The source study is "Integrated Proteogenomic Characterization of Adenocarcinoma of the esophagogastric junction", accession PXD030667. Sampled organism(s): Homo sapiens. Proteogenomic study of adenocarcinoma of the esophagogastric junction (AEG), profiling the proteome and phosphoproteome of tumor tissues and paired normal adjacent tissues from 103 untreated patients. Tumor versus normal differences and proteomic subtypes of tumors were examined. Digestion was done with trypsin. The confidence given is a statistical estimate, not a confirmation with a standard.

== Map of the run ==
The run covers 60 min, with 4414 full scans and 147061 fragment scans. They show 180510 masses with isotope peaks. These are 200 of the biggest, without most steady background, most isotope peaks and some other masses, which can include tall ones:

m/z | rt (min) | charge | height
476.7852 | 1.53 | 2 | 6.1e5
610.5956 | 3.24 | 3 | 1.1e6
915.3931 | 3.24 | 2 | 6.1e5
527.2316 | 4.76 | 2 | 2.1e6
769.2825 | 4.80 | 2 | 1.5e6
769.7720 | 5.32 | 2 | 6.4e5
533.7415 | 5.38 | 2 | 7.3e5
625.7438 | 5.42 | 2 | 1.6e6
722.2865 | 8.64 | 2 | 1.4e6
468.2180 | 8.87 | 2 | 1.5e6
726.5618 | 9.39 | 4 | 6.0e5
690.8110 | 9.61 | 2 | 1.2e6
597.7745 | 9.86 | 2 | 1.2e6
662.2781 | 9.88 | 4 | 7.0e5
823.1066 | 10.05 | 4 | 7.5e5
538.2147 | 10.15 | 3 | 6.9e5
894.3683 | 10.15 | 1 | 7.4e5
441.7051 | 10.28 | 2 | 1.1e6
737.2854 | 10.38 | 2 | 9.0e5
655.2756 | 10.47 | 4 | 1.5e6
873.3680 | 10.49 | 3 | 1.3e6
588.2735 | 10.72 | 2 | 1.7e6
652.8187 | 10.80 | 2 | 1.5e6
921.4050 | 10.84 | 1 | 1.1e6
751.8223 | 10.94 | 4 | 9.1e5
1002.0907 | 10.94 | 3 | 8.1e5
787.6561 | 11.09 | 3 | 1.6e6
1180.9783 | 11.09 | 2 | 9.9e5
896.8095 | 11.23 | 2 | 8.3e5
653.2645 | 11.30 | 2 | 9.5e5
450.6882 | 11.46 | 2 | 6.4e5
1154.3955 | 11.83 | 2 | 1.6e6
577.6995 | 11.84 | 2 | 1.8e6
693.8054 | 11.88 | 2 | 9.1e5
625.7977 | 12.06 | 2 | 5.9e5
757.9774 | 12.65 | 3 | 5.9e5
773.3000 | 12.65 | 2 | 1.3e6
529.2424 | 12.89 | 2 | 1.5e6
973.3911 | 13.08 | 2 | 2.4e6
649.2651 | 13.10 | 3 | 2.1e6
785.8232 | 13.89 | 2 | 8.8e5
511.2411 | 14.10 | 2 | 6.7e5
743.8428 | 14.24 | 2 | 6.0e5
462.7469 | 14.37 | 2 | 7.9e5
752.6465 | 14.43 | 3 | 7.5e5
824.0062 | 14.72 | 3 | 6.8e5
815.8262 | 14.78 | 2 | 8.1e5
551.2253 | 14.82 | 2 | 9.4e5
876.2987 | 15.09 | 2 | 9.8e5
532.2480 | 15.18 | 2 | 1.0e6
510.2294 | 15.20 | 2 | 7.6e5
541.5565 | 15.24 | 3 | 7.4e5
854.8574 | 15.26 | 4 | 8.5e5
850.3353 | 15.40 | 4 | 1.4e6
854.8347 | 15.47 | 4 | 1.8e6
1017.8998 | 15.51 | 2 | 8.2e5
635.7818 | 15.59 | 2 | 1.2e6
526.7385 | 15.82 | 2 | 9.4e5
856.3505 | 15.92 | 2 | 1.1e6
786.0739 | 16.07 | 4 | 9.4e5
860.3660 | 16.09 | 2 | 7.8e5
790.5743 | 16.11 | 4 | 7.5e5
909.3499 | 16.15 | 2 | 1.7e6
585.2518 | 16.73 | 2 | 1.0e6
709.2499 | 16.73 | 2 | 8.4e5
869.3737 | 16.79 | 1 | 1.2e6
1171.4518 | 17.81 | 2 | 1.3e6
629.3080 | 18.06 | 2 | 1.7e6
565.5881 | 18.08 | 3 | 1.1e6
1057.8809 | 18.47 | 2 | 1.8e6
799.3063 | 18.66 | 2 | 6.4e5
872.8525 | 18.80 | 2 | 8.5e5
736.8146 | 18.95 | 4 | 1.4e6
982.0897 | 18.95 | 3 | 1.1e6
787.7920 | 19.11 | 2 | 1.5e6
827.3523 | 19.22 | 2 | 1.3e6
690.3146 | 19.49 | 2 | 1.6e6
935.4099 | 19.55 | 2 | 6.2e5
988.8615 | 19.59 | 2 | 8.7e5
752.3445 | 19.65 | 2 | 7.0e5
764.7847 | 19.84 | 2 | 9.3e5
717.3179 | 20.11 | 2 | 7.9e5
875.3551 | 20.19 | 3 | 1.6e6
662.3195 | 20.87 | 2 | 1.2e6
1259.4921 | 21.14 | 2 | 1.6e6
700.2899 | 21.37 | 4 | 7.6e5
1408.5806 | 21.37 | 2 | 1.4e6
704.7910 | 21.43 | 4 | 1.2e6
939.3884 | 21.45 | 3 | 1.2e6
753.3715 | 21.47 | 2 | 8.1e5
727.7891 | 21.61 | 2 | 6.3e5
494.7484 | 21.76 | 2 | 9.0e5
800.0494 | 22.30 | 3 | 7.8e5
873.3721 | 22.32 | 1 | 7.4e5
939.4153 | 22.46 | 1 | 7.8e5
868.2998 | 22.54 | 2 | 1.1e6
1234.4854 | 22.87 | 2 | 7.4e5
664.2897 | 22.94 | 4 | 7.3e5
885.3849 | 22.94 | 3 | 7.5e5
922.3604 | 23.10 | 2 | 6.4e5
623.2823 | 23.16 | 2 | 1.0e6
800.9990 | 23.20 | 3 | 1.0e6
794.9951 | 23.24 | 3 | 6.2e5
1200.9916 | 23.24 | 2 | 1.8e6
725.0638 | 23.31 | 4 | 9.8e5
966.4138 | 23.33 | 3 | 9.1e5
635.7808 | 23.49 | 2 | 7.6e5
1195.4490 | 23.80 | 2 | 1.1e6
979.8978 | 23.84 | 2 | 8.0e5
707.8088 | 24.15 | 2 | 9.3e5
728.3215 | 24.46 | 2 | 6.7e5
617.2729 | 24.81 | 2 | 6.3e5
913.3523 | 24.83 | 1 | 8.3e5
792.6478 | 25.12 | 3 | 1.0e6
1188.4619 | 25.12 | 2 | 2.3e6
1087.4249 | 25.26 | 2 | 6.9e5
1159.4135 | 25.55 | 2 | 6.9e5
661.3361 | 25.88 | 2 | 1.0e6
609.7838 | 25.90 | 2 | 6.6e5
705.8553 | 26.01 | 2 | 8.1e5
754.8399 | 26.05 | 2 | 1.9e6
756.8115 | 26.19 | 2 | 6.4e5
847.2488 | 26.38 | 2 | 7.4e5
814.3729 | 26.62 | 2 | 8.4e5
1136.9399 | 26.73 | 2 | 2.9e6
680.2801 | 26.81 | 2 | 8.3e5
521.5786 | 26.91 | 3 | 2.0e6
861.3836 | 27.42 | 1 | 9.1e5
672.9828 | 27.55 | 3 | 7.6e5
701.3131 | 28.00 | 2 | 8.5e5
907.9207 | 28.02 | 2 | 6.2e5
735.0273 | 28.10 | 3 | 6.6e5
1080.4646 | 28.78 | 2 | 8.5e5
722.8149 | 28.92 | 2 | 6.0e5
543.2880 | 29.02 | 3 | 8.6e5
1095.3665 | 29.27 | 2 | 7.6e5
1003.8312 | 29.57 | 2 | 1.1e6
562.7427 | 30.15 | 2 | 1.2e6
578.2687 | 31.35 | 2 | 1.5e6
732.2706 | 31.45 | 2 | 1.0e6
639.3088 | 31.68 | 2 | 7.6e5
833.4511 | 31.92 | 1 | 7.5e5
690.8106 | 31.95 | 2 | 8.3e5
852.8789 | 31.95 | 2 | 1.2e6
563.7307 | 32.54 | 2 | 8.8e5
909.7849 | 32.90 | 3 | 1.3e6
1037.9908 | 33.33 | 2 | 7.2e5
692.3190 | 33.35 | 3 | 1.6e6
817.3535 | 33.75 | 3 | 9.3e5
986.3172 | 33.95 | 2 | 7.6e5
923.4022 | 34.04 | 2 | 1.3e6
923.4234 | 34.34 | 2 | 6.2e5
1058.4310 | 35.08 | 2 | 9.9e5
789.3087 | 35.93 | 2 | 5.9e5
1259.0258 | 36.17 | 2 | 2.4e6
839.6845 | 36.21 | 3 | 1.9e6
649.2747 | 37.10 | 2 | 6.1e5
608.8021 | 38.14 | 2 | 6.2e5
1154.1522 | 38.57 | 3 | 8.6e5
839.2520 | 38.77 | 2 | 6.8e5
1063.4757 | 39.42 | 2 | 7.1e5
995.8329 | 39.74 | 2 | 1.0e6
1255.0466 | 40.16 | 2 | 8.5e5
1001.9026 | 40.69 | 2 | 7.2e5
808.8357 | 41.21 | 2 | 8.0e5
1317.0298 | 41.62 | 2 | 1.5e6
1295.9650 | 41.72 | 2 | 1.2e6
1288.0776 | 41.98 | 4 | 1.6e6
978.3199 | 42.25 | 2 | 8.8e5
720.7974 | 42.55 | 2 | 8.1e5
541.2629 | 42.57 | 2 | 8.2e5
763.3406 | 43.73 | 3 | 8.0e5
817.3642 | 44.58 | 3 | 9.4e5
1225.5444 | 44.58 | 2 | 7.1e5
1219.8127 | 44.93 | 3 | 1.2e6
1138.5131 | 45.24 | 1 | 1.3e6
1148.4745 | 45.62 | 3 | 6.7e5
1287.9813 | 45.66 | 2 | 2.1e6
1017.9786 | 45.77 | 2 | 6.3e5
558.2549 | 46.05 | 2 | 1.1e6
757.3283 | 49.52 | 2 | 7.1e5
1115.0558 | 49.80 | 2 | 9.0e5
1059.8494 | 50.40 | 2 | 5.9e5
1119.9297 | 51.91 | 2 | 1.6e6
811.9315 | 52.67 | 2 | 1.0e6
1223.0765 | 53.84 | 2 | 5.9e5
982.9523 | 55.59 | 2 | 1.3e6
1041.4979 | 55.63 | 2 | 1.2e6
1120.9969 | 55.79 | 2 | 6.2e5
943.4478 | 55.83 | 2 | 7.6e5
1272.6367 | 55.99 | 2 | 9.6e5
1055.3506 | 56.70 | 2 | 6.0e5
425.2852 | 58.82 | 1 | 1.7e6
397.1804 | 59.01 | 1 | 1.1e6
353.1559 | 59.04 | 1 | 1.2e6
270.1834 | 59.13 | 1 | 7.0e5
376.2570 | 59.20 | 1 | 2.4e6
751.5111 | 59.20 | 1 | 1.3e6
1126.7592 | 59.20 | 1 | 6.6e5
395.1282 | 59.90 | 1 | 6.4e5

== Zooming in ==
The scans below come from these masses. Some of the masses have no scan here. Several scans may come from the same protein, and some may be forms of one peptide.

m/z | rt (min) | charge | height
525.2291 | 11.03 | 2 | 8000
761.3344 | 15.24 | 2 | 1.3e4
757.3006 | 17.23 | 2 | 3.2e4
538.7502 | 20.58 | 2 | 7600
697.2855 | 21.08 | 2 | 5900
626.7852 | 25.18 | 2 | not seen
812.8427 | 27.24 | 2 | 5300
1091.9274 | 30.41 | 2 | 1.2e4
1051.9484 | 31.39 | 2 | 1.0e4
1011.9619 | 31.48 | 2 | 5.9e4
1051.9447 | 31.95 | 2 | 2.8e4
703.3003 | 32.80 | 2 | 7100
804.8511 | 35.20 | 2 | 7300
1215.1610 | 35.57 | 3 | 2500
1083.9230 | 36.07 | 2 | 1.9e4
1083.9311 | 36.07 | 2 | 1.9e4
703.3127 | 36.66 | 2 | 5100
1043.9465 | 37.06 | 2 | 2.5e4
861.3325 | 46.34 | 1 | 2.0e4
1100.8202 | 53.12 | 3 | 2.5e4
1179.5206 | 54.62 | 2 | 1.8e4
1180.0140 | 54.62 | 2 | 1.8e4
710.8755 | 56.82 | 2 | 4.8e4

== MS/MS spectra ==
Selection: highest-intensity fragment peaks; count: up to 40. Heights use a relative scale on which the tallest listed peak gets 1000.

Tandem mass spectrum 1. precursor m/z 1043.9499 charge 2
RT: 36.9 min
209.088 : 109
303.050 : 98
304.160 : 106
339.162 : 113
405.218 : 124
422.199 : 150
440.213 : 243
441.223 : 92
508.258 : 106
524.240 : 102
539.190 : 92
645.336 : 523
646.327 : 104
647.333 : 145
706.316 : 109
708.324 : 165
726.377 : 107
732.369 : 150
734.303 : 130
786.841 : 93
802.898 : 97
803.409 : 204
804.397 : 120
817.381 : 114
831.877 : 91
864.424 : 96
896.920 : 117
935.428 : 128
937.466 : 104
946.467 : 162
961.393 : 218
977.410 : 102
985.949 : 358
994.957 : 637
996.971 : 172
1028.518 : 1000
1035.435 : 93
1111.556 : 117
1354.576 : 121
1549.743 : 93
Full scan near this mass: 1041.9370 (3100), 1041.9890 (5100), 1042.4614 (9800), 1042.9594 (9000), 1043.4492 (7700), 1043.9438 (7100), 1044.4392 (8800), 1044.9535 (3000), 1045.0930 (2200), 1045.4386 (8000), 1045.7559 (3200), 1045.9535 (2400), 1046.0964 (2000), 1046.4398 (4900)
Fragment matches:
304.160 y2 +ER
645.336 y5 +PMI
732.369 y6 +S
803.409 y7 +A
1028.518 y9 +PQ
734.303 b7
1111.556 y10-H3PO4
339.162 b4-H3PO4
440.213 b5-H3PO4
961.393 b10-H3PO4
706.316 a7
994.957 p-H3PO4++
1035.435 p-NH3++
Candidate peptides:
1. T(+79.97)PASTPVSGT(+79.97)PQASPMIER (55%)
2. TPAS(+79.97)TPVSGT(+79.97)PQASPMIER (15%)
3. TPAST(+79.97)PVSGT(+79.97)PQASPMIER (15%)
4. T(+79.97)PASTPVS(+79.97)GTPQASPMIER (10%)
The site of the modification is ambiguous.
Protein: BAR/IMD domain-containing adapter protein 2-like 1 (BAIAP2L1, Q9UHR4)

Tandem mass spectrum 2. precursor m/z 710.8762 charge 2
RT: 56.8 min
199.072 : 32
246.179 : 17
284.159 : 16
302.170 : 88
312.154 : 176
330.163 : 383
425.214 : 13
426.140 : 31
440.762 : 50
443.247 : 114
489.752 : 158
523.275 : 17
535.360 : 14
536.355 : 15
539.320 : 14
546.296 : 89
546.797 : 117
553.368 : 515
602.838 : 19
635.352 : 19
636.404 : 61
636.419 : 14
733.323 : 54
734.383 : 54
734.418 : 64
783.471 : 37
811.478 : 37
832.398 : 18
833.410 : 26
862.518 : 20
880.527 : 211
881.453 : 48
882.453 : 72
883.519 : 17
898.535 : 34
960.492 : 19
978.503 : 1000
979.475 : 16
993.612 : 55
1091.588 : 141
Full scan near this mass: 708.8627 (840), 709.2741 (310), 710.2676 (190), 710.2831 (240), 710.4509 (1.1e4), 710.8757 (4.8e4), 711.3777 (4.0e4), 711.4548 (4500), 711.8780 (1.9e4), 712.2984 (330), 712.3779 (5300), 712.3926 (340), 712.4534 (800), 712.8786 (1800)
Fragment matches:
246.179 y2 +VK
553.368 y5 +PPI
734.383 y6 +T(+79.97)
881.453 y7 +F
978.503 y8 +P
489.752 y8++
1091.588 y9 +L
546.296 y9++
602.838 y10++ +I
330.163 b3 +(+42.01)-SSI
443.247 b4 +L
636.404 y6-H3PO4
783.471 y7-H3PO4
880.527 y8-H3PO4
960.492 y8-H2O
440.762 y8-H3PO4++
993.612 y9-H3PO4
199.072 b2-H2O
312.154 b3-H2O
302.170 a3
426.140 int. PFT(+79.97)
546.797 y9++ M+1
Candidate peptides:
1. (+42.01)-SSILPFT(+79.97)PPIVK (99%)
Protein: Mothers against decapentaplegic homolog 3 (SMAD3, P84022)

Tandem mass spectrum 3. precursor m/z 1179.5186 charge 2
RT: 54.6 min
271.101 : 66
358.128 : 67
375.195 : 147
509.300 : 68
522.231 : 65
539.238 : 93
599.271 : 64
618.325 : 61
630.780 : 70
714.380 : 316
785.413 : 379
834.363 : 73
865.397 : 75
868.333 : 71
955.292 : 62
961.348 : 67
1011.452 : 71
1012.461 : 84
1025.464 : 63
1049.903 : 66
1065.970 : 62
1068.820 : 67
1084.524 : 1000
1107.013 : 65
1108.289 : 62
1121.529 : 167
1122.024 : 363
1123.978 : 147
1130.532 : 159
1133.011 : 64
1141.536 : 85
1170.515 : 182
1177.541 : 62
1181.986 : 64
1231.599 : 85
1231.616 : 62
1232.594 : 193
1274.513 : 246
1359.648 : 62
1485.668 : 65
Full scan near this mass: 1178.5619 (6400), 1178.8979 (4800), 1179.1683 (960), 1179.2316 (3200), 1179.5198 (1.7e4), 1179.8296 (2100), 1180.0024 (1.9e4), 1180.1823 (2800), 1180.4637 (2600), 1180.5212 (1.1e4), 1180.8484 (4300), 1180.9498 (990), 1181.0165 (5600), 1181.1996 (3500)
Fragment matches:
375.195 y3 +EAR
714.380 y6 +PLE
785.413 y7 +A
1084.524 y10 +PSD
1231.599 y11 +F
1359.648 y12 +Q
1274.513 b11
1025.464 y19-H3PO4++
539.238 b6-H3PO4
1130.532 p-H3PO4++
1170.515 p-H2O++
Candidate peptides:
1. LPDGSS(+79.97)FTNQFPSDAPLEEAR (40%)
2. LPDGS(+79.97)SFTNQFPSDAPLEEAR (25%)
3. LPDGSSFT(+79.97)NQFPSDAPLEEAR (20%)
The site of the modification is ambiguous.
Protein: UBX domain-containing protein 4 (UBXN4, Q92575)

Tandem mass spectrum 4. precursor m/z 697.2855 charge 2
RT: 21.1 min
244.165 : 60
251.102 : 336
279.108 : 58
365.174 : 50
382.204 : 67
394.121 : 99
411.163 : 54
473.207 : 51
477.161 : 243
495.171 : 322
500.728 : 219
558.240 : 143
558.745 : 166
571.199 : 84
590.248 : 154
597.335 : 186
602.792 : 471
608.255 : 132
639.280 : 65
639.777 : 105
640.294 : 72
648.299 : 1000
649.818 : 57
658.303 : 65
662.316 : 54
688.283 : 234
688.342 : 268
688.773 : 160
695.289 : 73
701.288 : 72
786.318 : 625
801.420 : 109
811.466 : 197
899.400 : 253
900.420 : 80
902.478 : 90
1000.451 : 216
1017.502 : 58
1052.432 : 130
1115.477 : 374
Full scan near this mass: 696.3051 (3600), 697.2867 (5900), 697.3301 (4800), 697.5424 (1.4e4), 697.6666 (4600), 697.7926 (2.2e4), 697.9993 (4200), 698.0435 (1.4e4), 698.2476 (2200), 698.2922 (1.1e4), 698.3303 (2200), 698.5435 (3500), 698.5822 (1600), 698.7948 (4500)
Fragment matches:
244.165 y2 +PK
411.163 y3 +S(+79.97)
571.199 y4 +C(+57.02)
786.318 y6 +SK
899.400 y7 +L
1000.451 y8 +T
500.728 y8++
1115.477 y9 +D
558.240 y9++
639.777 y10++ +Y
394.121 b3 +DYD
495.171 b4 +T
608.255 b5 +L
695.289 b6 +S
688.342 y6-H3PO4
801.420 y7-H3PO4
902.478 y8-H3PO4
1017.502 y9-H3PO4
477.161 b4-H2O
590.248 b5-H2O
1052.432 b9-H3PO4
251.102 a2
648.299 p-H3PO4++
688.283 p-H2O++
688.773 p-NH3++
558.745 y9++ M+1
Candidate peptides:
1. DYDTLSKC(+57.02)S(+79.97)PK (99%)
Protein: BAR/IMD domain-containing adapter protein 2-like 1 (BAIAP2L1, Q9UHR4)

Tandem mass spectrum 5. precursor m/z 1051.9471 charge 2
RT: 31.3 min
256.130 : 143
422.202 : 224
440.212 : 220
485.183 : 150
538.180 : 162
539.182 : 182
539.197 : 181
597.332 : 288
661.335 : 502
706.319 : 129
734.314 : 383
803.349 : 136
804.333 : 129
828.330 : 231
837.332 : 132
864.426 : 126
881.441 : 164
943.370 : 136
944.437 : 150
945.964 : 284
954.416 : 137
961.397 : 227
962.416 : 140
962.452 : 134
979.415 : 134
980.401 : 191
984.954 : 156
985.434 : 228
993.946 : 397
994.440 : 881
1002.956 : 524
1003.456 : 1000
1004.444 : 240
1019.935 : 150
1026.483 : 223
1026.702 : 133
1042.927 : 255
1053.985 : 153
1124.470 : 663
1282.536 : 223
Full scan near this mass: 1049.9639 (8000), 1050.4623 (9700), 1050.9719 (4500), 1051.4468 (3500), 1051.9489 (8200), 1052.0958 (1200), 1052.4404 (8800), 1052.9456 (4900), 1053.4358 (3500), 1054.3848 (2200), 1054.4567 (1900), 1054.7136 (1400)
Fragment matches:
661.335 y5
828.330 y6 +S(+79.97)
1124.470 y9 +PQA
1282.536 y11 +GT
734.314 b7
979.415 b10 +SGT
597.332 y5-CH4SO
440.212 b5-H3PO4
881.441 b10-H3PO4
961.397 b10-H2O
706.319 a7
1002.956 p-H3PO4++
1042.927 p-H2O++
256.130 int. PAS
1003.456 p-H3PO4++ M+1
Candidate peptides:
1. T(+79.97)PASTPVSGTPQAS(+79.97)PM(+15.99)IER (70%)
2. TPAST(+79.97)PVSGTPQAS(+79.97)PM(+15.99)IER (10%)
3. TPAS(+79.97)TPVSGTPQAS(+79.97)PM(+15.99)IER (5%)
The site of the modification is ambiguous.
Protein: BAR/IMD domain-containing adapter protein 2-like 1 (BAIAP2L1, Q9UHR4)

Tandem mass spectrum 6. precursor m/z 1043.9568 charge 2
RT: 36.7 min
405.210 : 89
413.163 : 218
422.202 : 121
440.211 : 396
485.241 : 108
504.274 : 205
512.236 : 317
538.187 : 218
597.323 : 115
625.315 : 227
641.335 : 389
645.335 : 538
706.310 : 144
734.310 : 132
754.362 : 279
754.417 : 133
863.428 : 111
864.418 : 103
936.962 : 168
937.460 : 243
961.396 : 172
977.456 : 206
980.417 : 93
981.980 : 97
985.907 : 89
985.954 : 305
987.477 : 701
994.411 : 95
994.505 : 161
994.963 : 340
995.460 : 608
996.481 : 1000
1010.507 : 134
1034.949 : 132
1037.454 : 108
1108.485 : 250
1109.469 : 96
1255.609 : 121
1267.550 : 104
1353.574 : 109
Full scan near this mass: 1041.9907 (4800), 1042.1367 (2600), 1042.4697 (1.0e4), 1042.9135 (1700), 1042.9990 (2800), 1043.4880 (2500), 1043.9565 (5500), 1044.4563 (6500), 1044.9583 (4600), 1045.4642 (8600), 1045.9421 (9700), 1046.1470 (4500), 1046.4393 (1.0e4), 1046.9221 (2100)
Fragment matches:
645.335 y5
1108.485 y9
1353.574 y12 +SGT
538.187 b5
734.310 b7 +PV
994.411 y8-NH3
1010.507 y9-H3PO4
1255.609 y12-H3PO4
440.211 b5-H3PO4
961.396 b10-H2O
706.310 a7
994.963 p-H3PO4++
1034.949 p-H2O++
995.460 p-H3PO4++ M+1
Candidate peptides:
1. T(+79.97)PASTPVSGTPQAS(+79.97)PMIER (25%)
2. TPAS(+79.97)TPVSGTPQAS(+79.97)PMIER (20%)
3. TPAST(+79.97)PVSGTPQAS(+79.97)PMIER (15%)
The site of the modification is ambiguous.
Protein: BAR/IMD domain-containing adapter protein 2-like 1 (BAIAP2L1, Q9UHR4), if the peptide is right

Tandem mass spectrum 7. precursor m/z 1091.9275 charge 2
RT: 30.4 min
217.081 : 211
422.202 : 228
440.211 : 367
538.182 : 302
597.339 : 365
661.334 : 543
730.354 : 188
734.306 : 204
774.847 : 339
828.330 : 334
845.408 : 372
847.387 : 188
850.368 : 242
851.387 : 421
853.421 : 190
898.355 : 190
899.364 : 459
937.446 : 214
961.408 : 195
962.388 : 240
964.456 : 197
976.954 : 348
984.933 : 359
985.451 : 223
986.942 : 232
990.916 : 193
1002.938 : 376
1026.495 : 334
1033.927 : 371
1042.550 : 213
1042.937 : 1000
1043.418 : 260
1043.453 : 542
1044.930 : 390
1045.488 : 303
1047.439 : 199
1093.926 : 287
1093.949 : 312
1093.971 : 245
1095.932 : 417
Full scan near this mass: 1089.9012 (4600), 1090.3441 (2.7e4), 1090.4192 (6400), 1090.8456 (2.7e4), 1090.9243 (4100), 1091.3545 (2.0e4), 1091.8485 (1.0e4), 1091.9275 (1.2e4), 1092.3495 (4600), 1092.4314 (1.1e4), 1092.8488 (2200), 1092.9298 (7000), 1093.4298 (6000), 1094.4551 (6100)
Fragment matches:
661.334 y5
828.330 y6 +S(+79.97)
899.364 y7 +A
538.182 b5
734.306 b7 +PV
730.354 y6-H3PO4
1026.495 y9-H3PO4
440.211 b5-H3PO4
961.408 b10-H3PO4
1042.937 p-H3PO4++
Candidate peptides:
1. T(+79.97)PASTPVS(+79.97)GTPQAS(+79.97)PM(+15.99)IER (35%)
2. T(+79.97)PASTPVSGT(+79.97)PQAS(+79.97)PM(+15.99)IER (30%)
3. TPAS(+79.97)TPVS(+79.97)GTPQAS(+79.97)PM(+15.99)IER (5%)
4. TPAS(+79.97)TPVSGT(+79.97)PQAS(+79.97)PM(+15.99)IER (5%)
The site of the modification is ambiguous.
Protein: BAR/IMD domain-containing adapter protein 2-like 1 (BAIAP2L1, Q9UHR4), if the peptide is right

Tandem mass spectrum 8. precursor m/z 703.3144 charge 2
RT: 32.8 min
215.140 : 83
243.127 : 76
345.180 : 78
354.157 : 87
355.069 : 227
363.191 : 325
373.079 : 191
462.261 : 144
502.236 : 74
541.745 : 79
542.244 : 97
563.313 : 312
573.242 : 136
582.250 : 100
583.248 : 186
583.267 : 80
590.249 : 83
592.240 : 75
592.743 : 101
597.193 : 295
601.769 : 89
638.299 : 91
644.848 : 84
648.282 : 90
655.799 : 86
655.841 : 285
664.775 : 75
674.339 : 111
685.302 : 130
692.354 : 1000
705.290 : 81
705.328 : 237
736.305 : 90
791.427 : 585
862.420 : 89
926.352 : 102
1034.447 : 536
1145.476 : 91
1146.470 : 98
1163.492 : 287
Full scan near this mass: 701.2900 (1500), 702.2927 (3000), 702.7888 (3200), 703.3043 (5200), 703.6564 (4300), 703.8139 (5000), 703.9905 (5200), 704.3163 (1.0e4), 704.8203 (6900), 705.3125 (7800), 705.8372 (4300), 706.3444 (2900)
Fragment matches:
363.191 y3 +TSR
462.261 y4 +V
563.313 y5 +T
692.354 y6 +E
791.427 y7 +V
1034.447 y8 +Y(+79.97)
1163.492 y9 +E
582.250 y9++
674.339 y6-H2O
1145.476 y9-H2O
1146.470 y9-NH3
573.242 y9-H2O++
597.193 b4-H2O
926.352 b7-H2O
215.140 a2
355.069 int. EY(+79.97)-H2O
373.079 int. EY(+79.97)
Candidate peptides:
1. EIEY(+79.97)VETVTSR (99%)
Protein: BAR/IMD domain-containing adapter protein 2-like 1 (BAIAP2L1, Q9UHR4)

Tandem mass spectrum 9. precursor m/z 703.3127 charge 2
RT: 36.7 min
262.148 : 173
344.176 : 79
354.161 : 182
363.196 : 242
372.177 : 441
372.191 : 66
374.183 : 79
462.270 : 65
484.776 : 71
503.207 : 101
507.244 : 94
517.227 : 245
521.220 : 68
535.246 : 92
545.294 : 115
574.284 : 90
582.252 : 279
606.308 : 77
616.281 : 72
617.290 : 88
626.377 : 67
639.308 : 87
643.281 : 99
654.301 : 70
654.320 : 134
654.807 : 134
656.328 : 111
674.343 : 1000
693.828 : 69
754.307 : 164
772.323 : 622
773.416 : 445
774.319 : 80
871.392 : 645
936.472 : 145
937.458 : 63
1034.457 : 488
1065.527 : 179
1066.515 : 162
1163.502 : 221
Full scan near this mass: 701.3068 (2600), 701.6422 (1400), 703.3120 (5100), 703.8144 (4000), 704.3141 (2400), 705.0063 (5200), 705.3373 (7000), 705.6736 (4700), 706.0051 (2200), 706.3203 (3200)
The same precursor as scan 8, but 4 min later. A modification may sit on another residue here, which would move the fragments between the two sites. The peaks in common include that scan's y3, y4, y8, y9 and y9++.
Fragment matches:
262.148 y2 +SR
363.196 y3 +T
462.270 y4 +V
643.281 y5 +T(+79.97)
772.323 y6 +E
871.392 y7 +V
1034.457 y8 +Y
1163.502 y9 +E
582.252 y9++
372.177 b3 +EIE
535.246 b4 +Y
674.343 y6-H3PO4
754.307 y6-H2O
773.416 y7-H3PO4
936.472 y8-H3PO4
1065.527 y9-H3PO4
354.161 b3-H2O
517.227 b4-H2O
507.244 a4
654.320 p-H3PO4++
Candidate peptides:
1. EIEYVET(+79.97)VTSR (98%)
Protein: BAR/IMD domain-containing adapter protein 2-like 1 (BAIAP2L1, Q9UHR4)

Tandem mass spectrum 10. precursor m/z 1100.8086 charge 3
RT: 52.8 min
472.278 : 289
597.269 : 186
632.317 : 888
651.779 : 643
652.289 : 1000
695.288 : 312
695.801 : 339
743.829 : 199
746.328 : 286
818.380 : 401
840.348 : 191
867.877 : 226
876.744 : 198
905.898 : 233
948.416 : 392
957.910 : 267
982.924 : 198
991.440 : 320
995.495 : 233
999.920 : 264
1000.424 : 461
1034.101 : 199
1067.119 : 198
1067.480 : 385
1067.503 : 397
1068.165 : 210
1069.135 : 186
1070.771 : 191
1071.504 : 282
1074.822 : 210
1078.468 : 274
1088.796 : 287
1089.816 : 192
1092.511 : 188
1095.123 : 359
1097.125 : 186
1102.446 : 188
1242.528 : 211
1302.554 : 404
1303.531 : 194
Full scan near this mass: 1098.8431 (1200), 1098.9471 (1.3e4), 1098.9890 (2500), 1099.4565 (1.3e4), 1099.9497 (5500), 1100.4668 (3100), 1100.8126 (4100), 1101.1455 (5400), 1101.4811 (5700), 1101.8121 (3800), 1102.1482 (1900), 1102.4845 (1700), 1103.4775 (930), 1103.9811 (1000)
Fragment matches:
472.278 y4
632.317 y5 +C(+57.02)
818.380 y7 +GE
1302.554 y11
651.779 y11++
695.288 y12++ +S
948.416 y16++
905.898 b16++
999.920 b18++ +TS
1068.165 p-H3PO4+++
1095.123 p-NH3+++
1000.424 b18++ M+1
Candidate peptides:
1. KISSES(+79.97)FSSLGSDYLETSPEEEGEC(+57.02)PLSR (10%)
2. KISS(+79.97)ESFSSLGSDYLETSPEEEGEC(+57.02)PLSR (10%)
3. KIS(+79.97)SESFSSLGSDYLETSPEEEGEC(+57.02)PLSR (10%)
4. KISSESFSSLGSDY(+79.97)LETSPEEEGEC(+57.02)PLSR (10%)
The site of the modification is ambiguous.
Protein: Guanylate cyclase soluble subunit alpha-2 (GUCY1A2, P33402), if the peptide is right

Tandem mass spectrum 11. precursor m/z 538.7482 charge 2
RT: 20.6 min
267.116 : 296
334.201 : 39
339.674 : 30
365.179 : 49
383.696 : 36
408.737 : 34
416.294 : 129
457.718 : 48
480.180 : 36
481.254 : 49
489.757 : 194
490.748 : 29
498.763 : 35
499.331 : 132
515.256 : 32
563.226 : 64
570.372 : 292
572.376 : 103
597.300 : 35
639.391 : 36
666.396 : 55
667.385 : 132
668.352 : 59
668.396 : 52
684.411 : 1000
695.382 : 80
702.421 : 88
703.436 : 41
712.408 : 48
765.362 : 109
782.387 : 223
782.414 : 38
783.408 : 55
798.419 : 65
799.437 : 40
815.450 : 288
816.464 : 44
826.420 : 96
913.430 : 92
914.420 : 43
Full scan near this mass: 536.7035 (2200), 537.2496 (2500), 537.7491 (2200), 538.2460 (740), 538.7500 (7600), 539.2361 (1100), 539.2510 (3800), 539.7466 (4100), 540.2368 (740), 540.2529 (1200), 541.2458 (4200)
Fragment matches:
416.294 y3 +LKR
597.300 y4 +T(+79.97)
668.352 y5 +A
782.387 y6 +N
913.430 y7 +M
480.180 b4
499.331 y4-H3PO4
570.372 y5-H3PO4
684.411 y6-H3PO4
765.362 y6-NH3
815.450 y7-H3PO4
563.226 b5-H3PO4
267.116 a2
489.757 p-H3PO4++
Candidate peptides:
1. YMNAT(+79.97)LKR (99%)
Protein: BAR/IMD domain-containing adapter protein 2-like 1 (BAIAP2L1, Q9UHR4)

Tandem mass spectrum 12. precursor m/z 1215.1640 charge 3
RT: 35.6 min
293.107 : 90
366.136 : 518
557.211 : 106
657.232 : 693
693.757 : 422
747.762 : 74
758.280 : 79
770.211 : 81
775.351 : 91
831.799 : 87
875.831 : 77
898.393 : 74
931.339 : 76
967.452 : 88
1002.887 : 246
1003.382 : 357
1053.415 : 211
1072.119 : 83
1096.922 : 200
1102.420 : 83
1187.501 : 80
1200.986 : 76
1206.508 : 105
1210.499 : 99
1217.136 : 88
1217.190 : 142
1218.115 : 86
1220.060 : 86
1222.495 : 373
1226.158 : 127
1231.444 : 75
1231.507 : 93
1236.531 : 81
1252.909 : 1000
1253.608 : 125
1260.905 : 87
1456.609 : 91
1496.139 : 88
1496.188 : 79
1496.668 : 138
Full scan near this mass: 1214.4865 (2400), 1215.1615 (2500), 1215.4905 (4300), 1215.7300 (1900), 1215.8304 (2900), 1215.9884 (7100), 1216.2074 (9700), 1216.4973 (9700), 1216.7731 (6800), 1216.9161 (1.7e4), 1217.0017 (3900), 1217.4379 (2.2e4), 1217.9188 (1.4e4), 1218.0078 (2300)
Fragment matches:
557.211 y4
693.757 y11++
758.280 y12++ +E
831.799 y13++ +F
1002.887 y17++
1053.415 y18++ +T
1096.922 y19++ +S
1003.382 y17++ M+1
Candidate peptides:
1. SETSVANGSQSESSVSTPSASFEPNNTC(+57.02)ENSQS(+79.97)R at M+1 (25%)
2. SETSVANGSQSESSVSTPSASFEPNNTC(+57.02)ENS(+79.97)QSR at M+1 (20%)
3. SETSVAN(+0.98)GSQSESSVSTPSASFEPNNTC(+57.02)ENS(+79.97)QSR (15%)
Protein: UBX domain-containing protein 4 (UBXN4, Q92575), if the peptide is right

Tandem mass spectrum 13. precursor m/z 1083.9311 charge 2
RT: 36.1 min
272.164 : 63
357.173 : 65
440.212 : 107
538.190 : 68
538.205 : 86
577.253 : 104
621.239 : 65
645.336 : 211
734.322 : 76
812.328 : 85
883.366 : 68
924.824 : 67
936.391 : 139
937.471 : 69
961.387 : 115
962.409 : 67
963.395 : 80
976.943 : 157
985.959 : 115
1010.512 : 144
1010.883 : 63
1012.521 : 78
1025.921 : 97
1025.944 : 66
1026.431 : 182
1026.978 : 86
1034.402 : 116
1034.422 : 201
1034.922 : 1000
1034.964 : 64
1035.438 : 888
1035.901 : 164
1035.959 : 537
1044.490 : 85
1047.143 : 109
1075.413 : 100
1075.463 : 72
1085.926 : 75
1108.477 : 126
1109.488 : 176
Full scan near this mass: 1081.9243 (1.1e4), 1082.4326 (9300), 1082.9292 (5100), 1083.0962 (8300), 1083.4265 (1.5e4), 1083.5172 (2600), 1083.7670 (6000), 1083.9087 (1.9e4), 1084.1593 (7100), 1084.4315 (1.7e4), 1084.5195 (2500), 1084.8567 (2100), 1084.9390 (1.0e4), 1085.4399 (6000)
Fragment matches:
645.336 y5
812.328 y6 +S(+79.97)
883.366 y7 +A
1108.477 y9 +PQ
357.173 b4
538.190 b5 +T(+79.97)
734.322 b7 +PV
1010.512 y9-H3PO4
440.212 b5-H3PO4
961.387 b10-H3PO4
1034.922 p-H3PO4++
1075.413 p-NH3++
Candidate peptides:
1. TPAST(+79.97)PVS(+79.97)GTPQAS(+79.97)PMIER (40%)
2. TPAST(+79.97)PVSGT(+79.97)PQAS(+79.97)PMIER (20%)
3. T(+79.97)PASTPVS(+79.97)GTPQAS(+79.97)PMIER (15%)
4. T(+79.97)PASTPVSGT(+79.97)PQAS(+79.97)PMIER (5%)
The site of the modification is ambiguous.
Protein: BAR/IMD domain-containing adapter protein 2-like 1 (BAIAP2L1, Q9UHR4), if the peptide is right

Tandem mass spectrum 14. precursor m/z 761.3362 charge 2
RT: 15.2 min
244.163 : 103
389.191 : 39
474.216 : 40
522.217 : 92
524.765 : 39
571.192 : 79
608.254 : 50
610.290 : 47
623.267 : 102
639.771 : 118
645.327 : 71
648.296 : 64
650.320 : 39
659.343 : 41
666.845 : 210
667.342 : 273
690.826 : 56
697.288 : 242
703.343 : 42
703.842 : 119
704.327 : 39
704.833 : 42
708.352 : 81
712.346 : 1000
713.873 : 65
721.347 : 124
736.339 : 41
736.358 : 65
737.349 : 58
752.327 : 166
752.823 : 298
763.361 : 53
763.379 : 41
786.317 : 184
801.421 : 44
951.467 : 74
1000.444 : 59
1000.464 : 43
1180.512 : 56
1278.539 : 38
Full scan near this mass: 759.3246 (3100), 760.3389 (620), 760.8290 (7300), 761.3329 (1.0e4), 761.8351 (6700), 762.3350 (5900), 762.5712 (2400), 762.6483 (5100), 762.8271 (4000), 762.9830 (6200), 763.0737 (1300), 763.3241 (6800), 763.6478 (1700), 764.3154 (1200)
Against scan 4, this peptide measures about 128.10 Da heavier. The peaks in common include scan 4's y2, y4, y6, y8 and y10++. Shifted by that mass: that scan's b3 to 522.217 (b4 here), b4 to 623.267 (b5 here), b5 to 736.358 (b6 here).
Fragment matches:
244.163 y2 +PK
571.192 y4 +C(+57.02)S(+79.97)
786.317 y6 +SK
1000.444 y8 +TL
1278.539 y10 +YD
639.771 y10++
697.288 y11++ +D
522.217 b4
623.267 b5 +T
736.358 b6 +L
951.467 b8 +SK
801.421 y7-H3PO4
648.296 y11-H3PO4++
1180.512 b10-H3PO4
708.352 a6
712.346 p-H3PO4++
752.327 p-H2O++
752.823 p-NH3++
Candidate peptides:
1. KDYDTLSKC(+57.02)S(+79.97)PK (99%)
Protein: BAR/IMD domain-containing adapter protein 2-like 1 (BAIAP2L1, Q9UHR4)

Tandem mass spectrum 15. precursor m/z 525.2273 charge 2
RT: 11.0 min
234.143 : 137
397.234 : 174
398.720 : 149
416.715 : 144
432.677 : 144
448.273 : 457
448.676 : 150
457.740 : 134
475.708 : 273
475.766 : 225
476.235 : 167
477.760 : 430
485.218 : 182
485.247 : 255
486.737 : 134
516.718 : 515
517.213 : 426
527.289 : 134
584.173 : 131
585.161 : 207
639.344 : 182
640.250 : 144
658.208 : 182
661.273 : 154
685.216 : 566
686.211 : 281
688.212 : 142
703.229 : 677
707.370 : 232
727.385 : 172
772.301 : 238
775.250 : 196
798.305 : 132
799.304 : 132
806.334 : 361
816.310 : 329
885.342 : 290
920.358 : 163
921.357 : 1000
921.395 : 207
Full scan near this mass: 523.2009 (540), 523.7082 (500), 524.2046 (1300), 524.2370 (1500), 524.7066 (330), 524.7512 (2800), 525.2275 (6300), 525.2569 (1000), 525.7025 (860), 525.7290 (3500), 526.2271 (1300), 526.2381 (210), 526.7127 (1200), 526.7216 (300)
Fragment matches:
234.143 y2 +SK
448.273 y4 +TL
806.334 y6 +Y(+79.97)D
921.357 y7 +D
703.229 b5
816.310 b6 +L
584.173 b4-H2O
585.161 b4-NH3
685.216 b5-H2O
798.305 b6-H2O
476.235 p-H3PO4++
516.718 p-NH3++
799.304 b6-H2O M+1
Candidate peptides:
1. KDY(+79.97)DTLSK (99%)
Protein: BAR/IMD domain-containing adapter protein 2-like 1 (BAIAP2L1, Q9UHR4)

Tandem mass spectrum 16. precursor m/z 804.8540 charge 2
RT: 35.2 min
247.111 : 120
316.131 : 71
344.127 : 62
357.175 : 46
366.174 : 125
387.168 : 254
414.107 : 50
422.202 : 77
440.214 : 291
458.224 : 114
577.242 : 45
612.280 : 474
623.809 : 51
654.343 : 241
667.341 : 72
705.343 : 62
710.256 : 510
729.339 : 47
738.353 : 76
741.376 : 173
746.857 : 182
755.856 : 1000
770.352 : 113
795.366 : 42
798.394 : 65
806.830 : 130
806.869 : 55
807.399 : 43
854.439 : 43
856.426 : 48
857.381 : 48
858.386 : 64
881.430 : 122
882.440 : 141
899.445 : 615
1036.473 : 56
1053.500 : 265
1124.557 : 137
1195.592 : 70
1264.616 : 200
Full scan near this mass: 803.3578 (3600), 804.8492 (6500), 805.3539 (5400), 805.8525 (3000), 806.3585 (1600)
Fragment matches:
247.111 y2 +PM
414.107 y3 +S(+79.97)
710.256 y6 +PQA
357.175 b4
458.224 b5 +T
654.343 b7 +PV
741.376 b8 +S
798.394 b9 +G
899.445 b10 +T
1124.557 b12 +PQ
1195.592 b13 +A
316.131 y3-H3PO4
387.168 y4-H3PO4
612.280 y6-H3PO4
770.352 y8-H3PO4
857.381 y9-H3PO4
1053.500 y11-H3PO4
440.214 b5-H2O
881.430 b10-H2O
1264.616 b14-H3PO4
755.856 p-H3PO4++
Candidate peptides:
1. TPASTPVSGTPQAS(+79.97)PM (99%)
Protein: BAR/IMD domain-containing adapter protein 2-like 1 (BAIAP2L1, Q9UHR4)

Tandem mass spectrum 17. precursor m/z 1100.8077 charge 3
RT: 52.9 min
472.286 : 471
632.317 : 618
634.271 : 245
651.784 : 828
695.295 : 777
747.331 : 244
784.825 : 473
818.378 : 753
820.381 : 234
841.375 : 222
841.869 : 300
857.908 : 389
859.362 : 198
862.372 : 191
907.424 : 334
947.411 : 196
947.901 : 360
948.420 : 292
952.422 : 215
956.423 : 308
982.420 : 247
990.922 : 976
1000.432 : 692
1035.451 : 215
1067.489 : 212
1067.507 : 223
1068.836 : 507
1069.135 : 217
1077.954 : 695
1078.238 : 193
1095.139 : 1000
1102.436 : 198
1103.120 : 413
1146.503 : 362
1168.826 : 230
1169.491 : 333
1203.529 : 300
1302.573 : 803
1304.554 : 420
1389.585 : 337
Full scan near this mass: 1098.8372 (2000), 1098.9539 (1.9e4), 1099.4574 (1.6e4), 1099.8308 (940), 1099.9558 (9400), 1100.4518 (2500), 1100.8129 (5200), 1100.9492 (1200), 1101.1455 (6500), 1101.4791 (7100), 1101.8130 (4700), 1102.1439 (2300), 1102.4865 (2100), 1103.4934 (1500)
Fragment matches:
472.286 y4
632.317 y5 +C(+57.02)
818.378 y7 +GE
947.411 y8 +E
1302.573 y11 +PEE
651.784 y11++
1389.585 y12 +S
695.295 y12++
948.420 y16++
1077.954 y19++ +GSD
859.362 b7
1146.503 b10 +SSL
1203.529 b11 +G
784.825 b14++ +SDY
841.375 b15++ +L
956.423 b17++ +ET
1169.491 y21-NH3++
907.424 b17-H3PO4++
947.901 b17-NH3++
990.922 b18-H2O++
1095.139 p-NH3+++
841.869 b15++ M+1
Candidate peptides:
1. KISS(+79.97)ESFSSLGSDYLETSPEEEGEC(+57.02)PLSR (25%)
2. KIS(+79.97)SESFSSLGSDYLETSPEEEGEC(+57.02)PLSR (25%)
3. KISSES(+79.97)FSSLGSDYLETSPEEEGEC(+57.02)PLSR (20%)
4. KISSESFS(+79.97)SLGSDYLETSPEEEGEC(+57.02)PLSR (15%)
The site of the modification is ambiguous.
Protein: Guanylate cyclase soluble subunit alpha-2 (GUCY1A2, P33402)

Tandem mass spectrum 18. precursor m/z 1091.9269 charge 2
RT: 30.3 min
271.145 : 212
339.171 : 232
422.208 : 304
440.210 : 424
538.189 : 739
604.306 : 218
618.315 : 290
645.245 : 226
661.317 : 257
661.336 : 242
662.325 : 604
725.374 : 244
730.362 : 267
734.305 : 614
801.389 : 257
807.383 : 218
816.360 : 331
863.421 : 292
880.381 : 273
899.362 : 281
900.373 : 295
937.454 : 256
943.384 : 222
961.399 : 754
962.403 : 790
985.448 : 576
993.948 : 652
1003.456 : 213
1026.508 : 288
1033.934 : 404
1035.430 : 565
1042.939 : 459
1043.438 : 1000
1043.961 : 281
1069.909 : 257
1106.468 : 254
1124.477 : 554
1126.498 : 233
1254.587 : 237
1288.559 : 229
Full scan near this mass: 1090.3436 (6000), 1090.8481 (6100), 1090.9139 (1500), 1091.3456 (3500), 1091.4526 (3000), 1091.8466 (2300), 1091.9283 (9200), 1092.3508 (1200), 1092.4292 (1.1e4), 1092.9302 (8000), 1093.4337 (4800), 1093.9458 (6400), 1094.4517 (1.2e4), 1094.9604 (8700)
Fragment matches:
661.336 y5
899.362 y7 +AS(+79.97)
1124.477 y9 +PQ
538.189 b5
734.305 b7 +PV
730.362 y6-H3PO4
801.389 y7-H3PO4
1026.508 y9-H3PO4
1106.468 y9-H2O
339.171 b4-H3PO4
440.210 b5-H3PO4
961.399 b10-H3PO4
1042.939 p-H3PO4++
900.373 y7 M+1
962.403 b10-H3PO4 M+1
1043.438 p-H3PO4++ M+1
Candidate peptides:
1. T(+79.97)PASTPVS(+79.97)GTPQAS(+79.97)PM(+15.99)IER (50%)
2. TPAS(+79.97)TPVS(+79.97)GTPQAS(+79.97)PM(+15.99)IER (15%)
3. T(+79.97)PASTPVSGT(+79.97)PQAS(+79.97)PM(+15.99)IER (10%)
The site of the modification is ambiguous.
Protein: BAR/IMD domain-containing adapter protein 2-like 1 (BAIAP2L1, Q9UHR4), if the peptide is right

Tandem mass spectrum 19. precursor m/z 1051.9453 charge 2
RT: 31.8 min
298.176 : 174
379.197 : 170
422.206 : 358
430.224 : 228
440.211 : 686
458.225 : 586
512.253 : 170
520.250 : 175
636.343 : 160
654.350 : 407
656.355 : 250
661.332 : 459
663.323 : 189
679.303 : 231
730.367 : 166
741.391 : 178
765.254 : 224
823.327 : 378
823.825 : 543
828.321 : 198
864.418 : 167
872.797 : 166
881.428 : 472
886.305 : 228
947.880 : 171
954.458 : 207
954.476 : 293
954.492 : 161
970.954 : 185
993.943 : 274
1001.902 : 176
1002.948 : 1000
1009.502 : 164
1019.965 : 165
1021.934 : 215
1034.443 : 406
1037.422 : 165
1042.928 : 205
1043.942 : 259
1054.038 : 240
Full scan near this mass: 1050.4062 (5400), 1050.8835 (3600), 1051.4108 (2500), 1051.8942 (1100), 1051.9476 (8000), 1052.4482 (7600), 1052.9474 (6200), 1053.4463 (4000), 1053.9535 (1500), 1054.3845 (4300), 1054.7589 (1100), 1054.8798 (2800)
Relative to scan 16, the neutral mass is about 494.18 Da heavier. Recurring here: scan 16's b5, b7 and b8.
Fragment matches:
661.332 y5
828.321 y6 +S(+79.97)
823.327 y14++
458.225 b5
654.350 b7 +PV
741.391 b8 +S
730.367 y6-H3PO4
440.211 b5-H2O
636.343 b7-H2O
881.428 b10-H3PO4
1002.948 p-H3PO4++
1042.928 p-H2O++
298.176 int. TPV
823.825 y14++ M+1
Candidate peptides:
1. TPASTPVSGT(+79.97)PQAS(+79.97)PM(+15.99)IER (50%)
2. TPASTPVS(+79.97)GTPQAS(+79.97)PM(+15.99)IER (30%)
The site of the modification is ambiguous.
Protein: BAR/IMD domain-containing adapter protein 2-like 1 (BAIAP2L1, Q9UHR4)

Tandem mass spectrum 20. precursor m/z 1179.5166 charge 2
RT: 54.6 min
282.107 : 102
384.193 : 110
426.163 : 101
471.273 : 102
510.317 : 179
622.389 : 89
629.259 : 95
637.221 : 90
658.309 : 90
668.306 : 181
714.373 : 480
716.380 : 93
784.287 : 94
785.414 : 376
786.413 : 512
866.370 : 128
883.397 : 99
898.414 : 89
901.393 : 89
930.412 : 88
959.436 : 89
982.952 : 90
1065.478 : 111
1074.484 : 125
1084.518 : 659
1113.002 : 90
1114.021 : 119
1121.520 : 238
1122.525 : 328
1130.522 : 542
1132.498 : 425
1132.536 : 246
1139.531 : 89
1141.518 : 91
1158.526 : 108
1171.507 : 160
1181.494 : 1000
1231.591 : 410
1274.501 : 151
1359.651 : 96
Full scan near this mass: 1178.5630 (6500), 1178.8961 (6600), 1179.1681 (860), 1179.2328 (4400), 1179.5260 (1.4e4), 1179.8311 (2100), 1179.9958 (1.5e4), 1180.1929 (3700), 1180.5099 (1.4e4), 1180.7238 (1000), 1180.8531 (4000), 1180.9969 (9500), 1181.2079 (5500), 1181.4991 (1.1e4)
Fragment matches:
714.373 y6
785.414 y7 +A
1084.518 y10 +PSD
1231.591 y11 +F
1359.651 y12 +Q
637.221 b6
784.287 b7 +F
1274.501 b11
901.393 b9-H3PO4
1130.522 p-H3PO4++
Candidate peptides:
1. LPDGSS(+79.97)FTNQFPSDAPLEEAR (50%)
2. LPDGS(+79.97)SFTNQFPSDAPLEEAR (35%)
The site of the modification is ambiguous.
Protein: UBX domain-containing protein 4 (UBXN4, Q92575)

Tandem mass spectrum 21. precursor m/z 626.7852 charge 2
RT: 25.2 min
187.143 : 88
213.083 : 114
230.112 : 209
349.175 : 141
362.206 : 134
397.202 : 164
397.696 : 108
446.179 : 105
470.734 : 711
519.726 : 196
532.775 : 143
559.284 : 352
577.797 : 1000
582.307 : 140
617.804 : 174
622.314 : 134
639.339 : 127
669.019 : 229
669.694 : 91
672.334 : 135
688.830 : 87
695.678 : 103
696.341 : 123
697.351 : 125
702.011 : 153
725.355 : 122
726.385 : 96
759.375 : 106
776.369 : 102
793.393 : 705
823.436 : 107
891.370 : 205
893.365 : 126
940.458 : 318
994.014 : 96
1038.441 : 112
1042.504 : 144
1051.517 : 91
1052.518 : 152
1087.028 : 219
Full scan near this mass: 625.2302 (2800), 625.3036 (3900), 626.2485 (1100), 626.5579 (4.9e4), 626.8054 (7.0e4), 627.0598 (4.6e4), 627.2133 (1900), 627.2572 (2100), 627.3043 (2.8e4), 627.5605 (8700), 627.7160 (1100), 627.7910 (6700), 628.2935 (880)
Fragment matches:
891.370 y8
1038.441 y9 +F
519.726 y9++
362.206 b3 +TIF
230.112 y5-NH3++
559.284 y6-H3PO4
696.341 y7-H3PO4
793.393 y8-H3PO4
397.202 y8-H3PO4++
940.458 y9-H3PO4
470.734 y9-H3PO4++
187.143 a2
577.797 p-H3PO4++
Candidate peptides:
1. TIFPHT(+79.97)AGSNK (50%)
2. TIFPHTAGS(+79.97)NK (40%)
The site of the modification is ambiguous.
Protein: BAR/IMD domain-containing adapter protein 2-like 1 (BAIAP2L1, Q9UHR4)

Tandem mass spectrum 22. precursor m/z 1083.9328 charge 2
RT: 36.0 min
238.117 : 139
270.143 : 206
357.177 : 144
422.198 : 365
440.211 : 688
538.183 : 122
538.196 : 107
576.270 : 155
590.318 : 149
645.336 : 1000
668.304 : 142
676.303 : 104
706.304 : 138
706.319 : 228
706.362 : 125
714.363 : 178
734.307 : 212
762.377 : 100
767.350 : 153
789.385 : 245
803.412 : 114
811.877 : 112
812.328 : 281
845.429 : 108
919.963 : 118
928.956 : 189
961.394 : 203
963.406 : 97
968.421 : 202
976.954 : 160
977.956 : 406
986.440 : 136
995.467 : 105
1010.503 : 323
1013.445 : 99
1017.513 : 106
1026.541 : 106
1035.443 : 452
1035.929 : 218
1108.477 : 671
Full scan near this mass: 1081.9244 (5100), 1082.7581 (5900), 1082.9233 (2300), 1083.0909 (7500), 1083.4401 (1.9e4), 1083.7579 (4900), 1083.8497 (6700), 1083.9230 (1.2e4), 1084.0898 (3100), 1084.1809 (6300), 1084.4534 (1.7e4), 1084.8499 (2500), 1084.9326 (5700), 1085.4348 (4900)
Fragment matches:
645.336 y5
812.328 y6 +S(+79.97)
1108.477 y9 +PQA
270.143 b3 +TPA
357.177 b4 +S
538.196 b5 +T(+79.97)
734.307 b7 +PV
714.363 y6-H3PO4
1010.503 y9-H3PO4
440.211 b5-H3PO4
961.394 b10-H3PO4
Candidate peptides:
1. TPAST(+79.97)PVS(+79.97)GTPQAS(+79.97)PMIER (60%)
2. TPAST(+79.97)PVSGT(+79.97)PQAS(+79.97)PMIER (10%)
3. TPAS(+79.97)TPVS(+79.97)GTPQAS(+79.97)PMIER (10%)
The site of the modification is ambiguous.
Protein: BAR/IMD domain-containing adapter protein 2-like 1 (BAIAP2L1, Q9UHR4)

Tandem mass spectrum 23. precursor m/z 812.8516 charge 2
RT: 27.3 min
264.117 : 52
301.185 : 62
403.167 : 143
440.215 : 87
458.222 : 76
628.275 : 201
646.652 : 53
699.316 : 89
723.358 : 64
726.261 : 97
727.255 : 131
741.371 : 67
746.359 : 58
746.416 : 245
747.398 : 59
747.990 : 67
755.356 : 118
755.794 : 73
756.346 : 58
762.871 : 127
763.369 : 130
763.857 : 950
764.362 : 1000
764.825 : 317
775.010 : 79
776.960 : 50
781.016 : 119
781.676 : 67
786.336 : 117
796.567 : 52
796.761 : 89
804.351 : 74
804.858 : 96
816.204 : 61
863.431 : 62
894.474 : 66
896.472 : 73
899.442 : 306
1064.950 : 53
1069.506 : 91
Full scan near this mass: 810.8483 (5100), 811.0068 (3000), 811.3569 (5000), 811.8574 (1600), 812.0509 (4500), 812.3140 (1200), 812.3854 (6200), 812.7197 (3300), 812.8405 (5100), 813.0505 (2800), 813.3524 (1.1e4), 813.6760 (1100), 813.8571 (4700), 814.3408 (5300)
Compared with scan 16, the neutral mass is about 16.00 Da heavier. The peaks in common include that scan's b5, b8 and b10. Moved by the same mass: that scan's y6 to 726.261.
Fragment matches:
726.261 y6
458.222 b5
741.371 b8 +PVS
899.442 b10 +GT
403.167 y4-H3PO4
628.275 y6-H3PO4
786.336 y8-H3PO4
1069.506 y11-H3PO4
440.215 b5-H2O
723.358 b8-H2O
763.857 p-H3PO4++
804.351 p-NH3++
764.362 p-H3PO4++ M+1
804.858 p-NH3++ M+1
Candidate peptides:
1. TPASTPVSGTPQAS(+79.97)PM(+15.99) (75%)
Protein: BAR/IMD domain-containing adapter protein 2-like 1 (BAIAP2L1, Q9UHR4), if the peptide is right

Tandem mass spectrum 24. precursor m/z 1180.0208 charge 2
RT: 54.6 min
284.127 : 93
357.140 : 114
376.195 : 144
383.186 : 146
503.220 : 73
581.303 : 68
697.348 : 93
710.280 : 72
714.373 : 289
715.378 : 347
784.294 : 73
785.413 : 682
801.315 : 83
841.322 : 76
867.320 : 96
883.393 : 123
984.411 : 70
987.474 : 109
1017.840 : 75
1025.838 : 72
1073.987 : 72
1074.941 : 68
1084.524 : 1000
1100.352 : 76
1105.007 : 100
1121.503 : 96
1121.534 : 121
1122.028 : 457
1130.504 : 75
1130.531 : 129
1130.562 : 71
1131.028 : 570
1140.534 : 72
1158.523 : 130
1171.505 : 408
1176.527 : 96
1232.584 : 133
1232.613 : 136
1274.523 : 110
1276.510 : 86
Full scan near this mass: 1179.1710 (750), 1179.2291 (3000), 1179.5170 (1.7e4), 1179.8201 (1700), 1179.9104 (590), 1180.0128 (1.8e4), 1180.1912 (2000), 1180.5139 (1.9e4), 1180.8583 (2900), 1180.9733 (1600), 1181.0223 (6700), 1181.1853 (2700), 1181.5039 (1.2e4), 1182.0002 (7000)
Fragment matches:
714.373 y6
785.413 y7 +A
987.474 y9 +SD
1084.524 y10 +P
383.186 b4
784.294 b7 +SS(+79.97)F
1274.523 b11
697.348 y6-NH3
1073.987 y20-H3PO4++
867.320 b8-H2O
1176.527 b11-H3PO4
1130.531 p-H3PO4++
357.140 int. PDGS
715.378 y6 M+1
1131.028 p-H3PO4++ M+1
Candidate peptides:
1. LPDGSS(+79.97)FTNQFPSDAPLEEAR at M+1 (40%)
2. LPDGS(+79.97)SFTNQFPSDAPLEEAR at M+1 (30%)
3. LPDGSSFT(+79.97)NQFPSDAPLEEAR at M+1 (15%)
The site of the modification is ambiguous.
Protein: UBX domain-containing protein 4 (UBXN4, Q92575)

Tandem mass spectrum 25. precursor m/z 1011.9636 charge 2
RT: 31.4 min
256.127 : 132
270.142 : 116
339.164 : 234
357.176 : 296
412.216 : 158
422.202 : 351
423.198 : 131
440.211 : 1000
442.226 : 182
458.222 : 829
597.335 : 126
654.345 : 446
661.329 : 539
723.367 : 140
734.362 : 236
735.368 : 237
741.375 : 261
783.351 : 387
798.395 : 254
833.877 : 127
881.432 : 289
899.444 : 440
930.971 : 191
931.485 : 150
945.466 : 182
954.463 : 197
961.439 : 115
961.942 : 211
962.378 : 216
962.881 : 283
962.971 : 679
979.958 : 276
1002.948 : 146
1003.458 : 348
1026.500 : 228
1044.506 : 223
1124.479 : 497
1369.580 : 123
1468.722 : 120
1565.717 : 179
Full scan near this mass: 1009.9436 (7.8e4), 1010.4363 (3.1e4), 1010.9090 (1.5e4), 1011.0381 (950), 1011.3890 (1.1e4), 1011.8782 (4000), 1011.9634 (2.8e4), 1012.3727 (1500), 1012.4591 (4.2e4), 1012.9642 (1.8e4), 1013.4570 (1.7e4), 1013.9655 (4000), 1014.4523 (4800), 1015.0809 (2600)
Against scan 16, the neutral mass is about 414.22 Da heavier. Recurring here: that scan's b4, b5, b7, b8, b9 and b10. Moved by the same mass: scan 16's y2 to 661.329 (y5 here), y6 to 1124.479 (y9 here).
Fragment matches:
661.329 y5
1124.479 y9
1369.580 y12 +SGT
1565.717 y14 +PV
783.351 y14++
833.877 y15++ +T
961.439 y18++ +PAS
270.142 b3 +TPA
357.176 b4 +S
458.222 b5 +T
654.345 b7 +PV
741.375 b8 +S
798.395 b9 +G
899.444 b10 +T
597.335 y5-CH4SO
1026.500 y9-H3PO4
734.362 y14-H3PO4++
339.164 b4-H2O
440.211 b5-H2O
723.367 b8-H2O
881.432 b10-H2O
962.971 p-H3PO4++
979.958 p-CH4SO++
1002.948 p-H2O++
1003.458 p-NH3++
256.127 int. PAS
442.226 int. PVSGT
961.942 y18++ M+1
Candidate peptides:
1. TPASTPVSGTPQAS(+79.97)PM(+15.99)IER (99%)
Protein: BAR/IMD domain-containing adapter protein 2-like 1 (BAIAP2L1, Q9UHR4)

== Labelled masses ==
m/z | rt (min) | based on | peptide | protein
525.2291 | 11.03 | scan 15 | KDY(+79.97)DTLSK | BAIAP2L1
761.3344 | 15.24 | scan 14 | KDYDTLSKC(+57.02)S(+79.97)PK | BAIAP2L1
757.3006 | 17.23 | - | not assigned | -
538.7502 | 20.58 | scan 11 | YMNAT(+79.97)LKR | BAIAP2L1
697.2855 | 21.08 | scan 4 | DYDTLSKC(+57.02)S(+79.97)PK | BAIAP2L1
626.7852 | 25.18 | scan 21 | TIFPHT(+79.97)AGSNK (site uncertain) | BAIAP2L1
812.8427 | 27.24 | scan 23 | TPASTPVSGTPQAS(+79.97)PM(+15.99) (uncertain) | BAIAP2L1, if the peptide is right
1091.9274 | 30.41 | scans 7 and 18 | T(+79.97)PASTPVS(+79.97)GTPQAS(+79.97)PM(+15.99)IER (uncertain) | BAIAP2L1, if the peptide is right
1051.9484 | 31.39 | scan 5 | T(+79.97)PASTPVSGTPQAS(+79.97)PM(+15.99)IER (site uncertain) | BAIAP2L1
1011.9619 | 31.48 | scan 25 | TPASTPVSGTPQAS(+79.97)PM(+15.99)IER | BAIAP2L1
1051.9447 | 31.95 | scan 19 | TPASTPVSGT(+79.97)PQAS(+79.97)PM(+15.99)IER (site uncertain) | BAIAP2L1
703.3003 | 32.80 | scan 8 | EIEY(+79.97)VETVTSR | BAIAP2L1
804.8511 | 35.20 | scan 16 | TPASTPVSGTPQAS(+79.97)PM | BAIAP2L1
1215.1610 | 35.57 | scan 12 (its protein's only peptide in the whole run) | SETSVANGSQSESSVSTPSASFEPNNTC(+57.02)ENSQS(+79.97)R at M+1 (only a guess) | UBXN4, if the peptide is right (rests on one peptide)
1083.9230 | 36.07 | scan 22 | TPAST(+79.97)PVS(+79.97)GTPQAS(+79.97)PMIER (site uncertain) | BAIAP2L1
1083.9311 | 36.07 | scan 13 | TPAST(+79.97)PVS(+79.97)GTPQAS(+79.97)PMIER (only a guess) | BAIAP2L1, if the peptide is right
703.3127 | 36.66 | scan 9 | EIEYVET(+79.97)VTSR | BAIAP2L1
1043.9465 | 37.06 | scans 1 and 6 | T(+79.97)PASTPVSGT(+79.97)PQASPMIER (site uncertain) | BAIAP2L1
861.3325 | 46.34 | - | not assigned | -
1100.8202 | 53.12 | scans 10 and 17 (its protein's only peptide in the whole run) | KISS(+79.97)ESFSSLGSDYLETSPEEEGEC(+57.02)PLSR (site uncertain) | GUCY1A2 (rests on one peptide)
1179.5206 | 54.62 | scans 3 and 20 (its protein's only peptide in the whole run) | LPDGSS(+79.97)FTNQFPSDAPLEEAR (site uncertain) | UBXN4 (rests on one peptide)
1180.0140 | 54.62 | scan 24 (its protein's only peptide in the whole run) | LPDGSS(+79.97)FTNQFPSDAPLEEAR at M+1 (site uncertain) | UBXN4 (rests on one peptide)
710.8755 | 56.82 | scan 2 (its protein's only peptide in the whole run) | (+42.01)-SSILPFT(+79.97)PPIVK | SMAD3 (rests on one peptide)

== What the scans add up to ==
- Scans 1, 4, 5, 8, 9, 11, 14, 15, 16, 19, 21, 22 and 25: 8 peptides of BAR/IMD domain-containing adapter protein 2-like 1 (BAIAP2L1, Q9UHR4). These scans cover residues 114-121, 160-170, 248-266, 272-283 and 346-356 of its 511 residues. Scans 6, 7, 13, 18 and 23 may belong here too.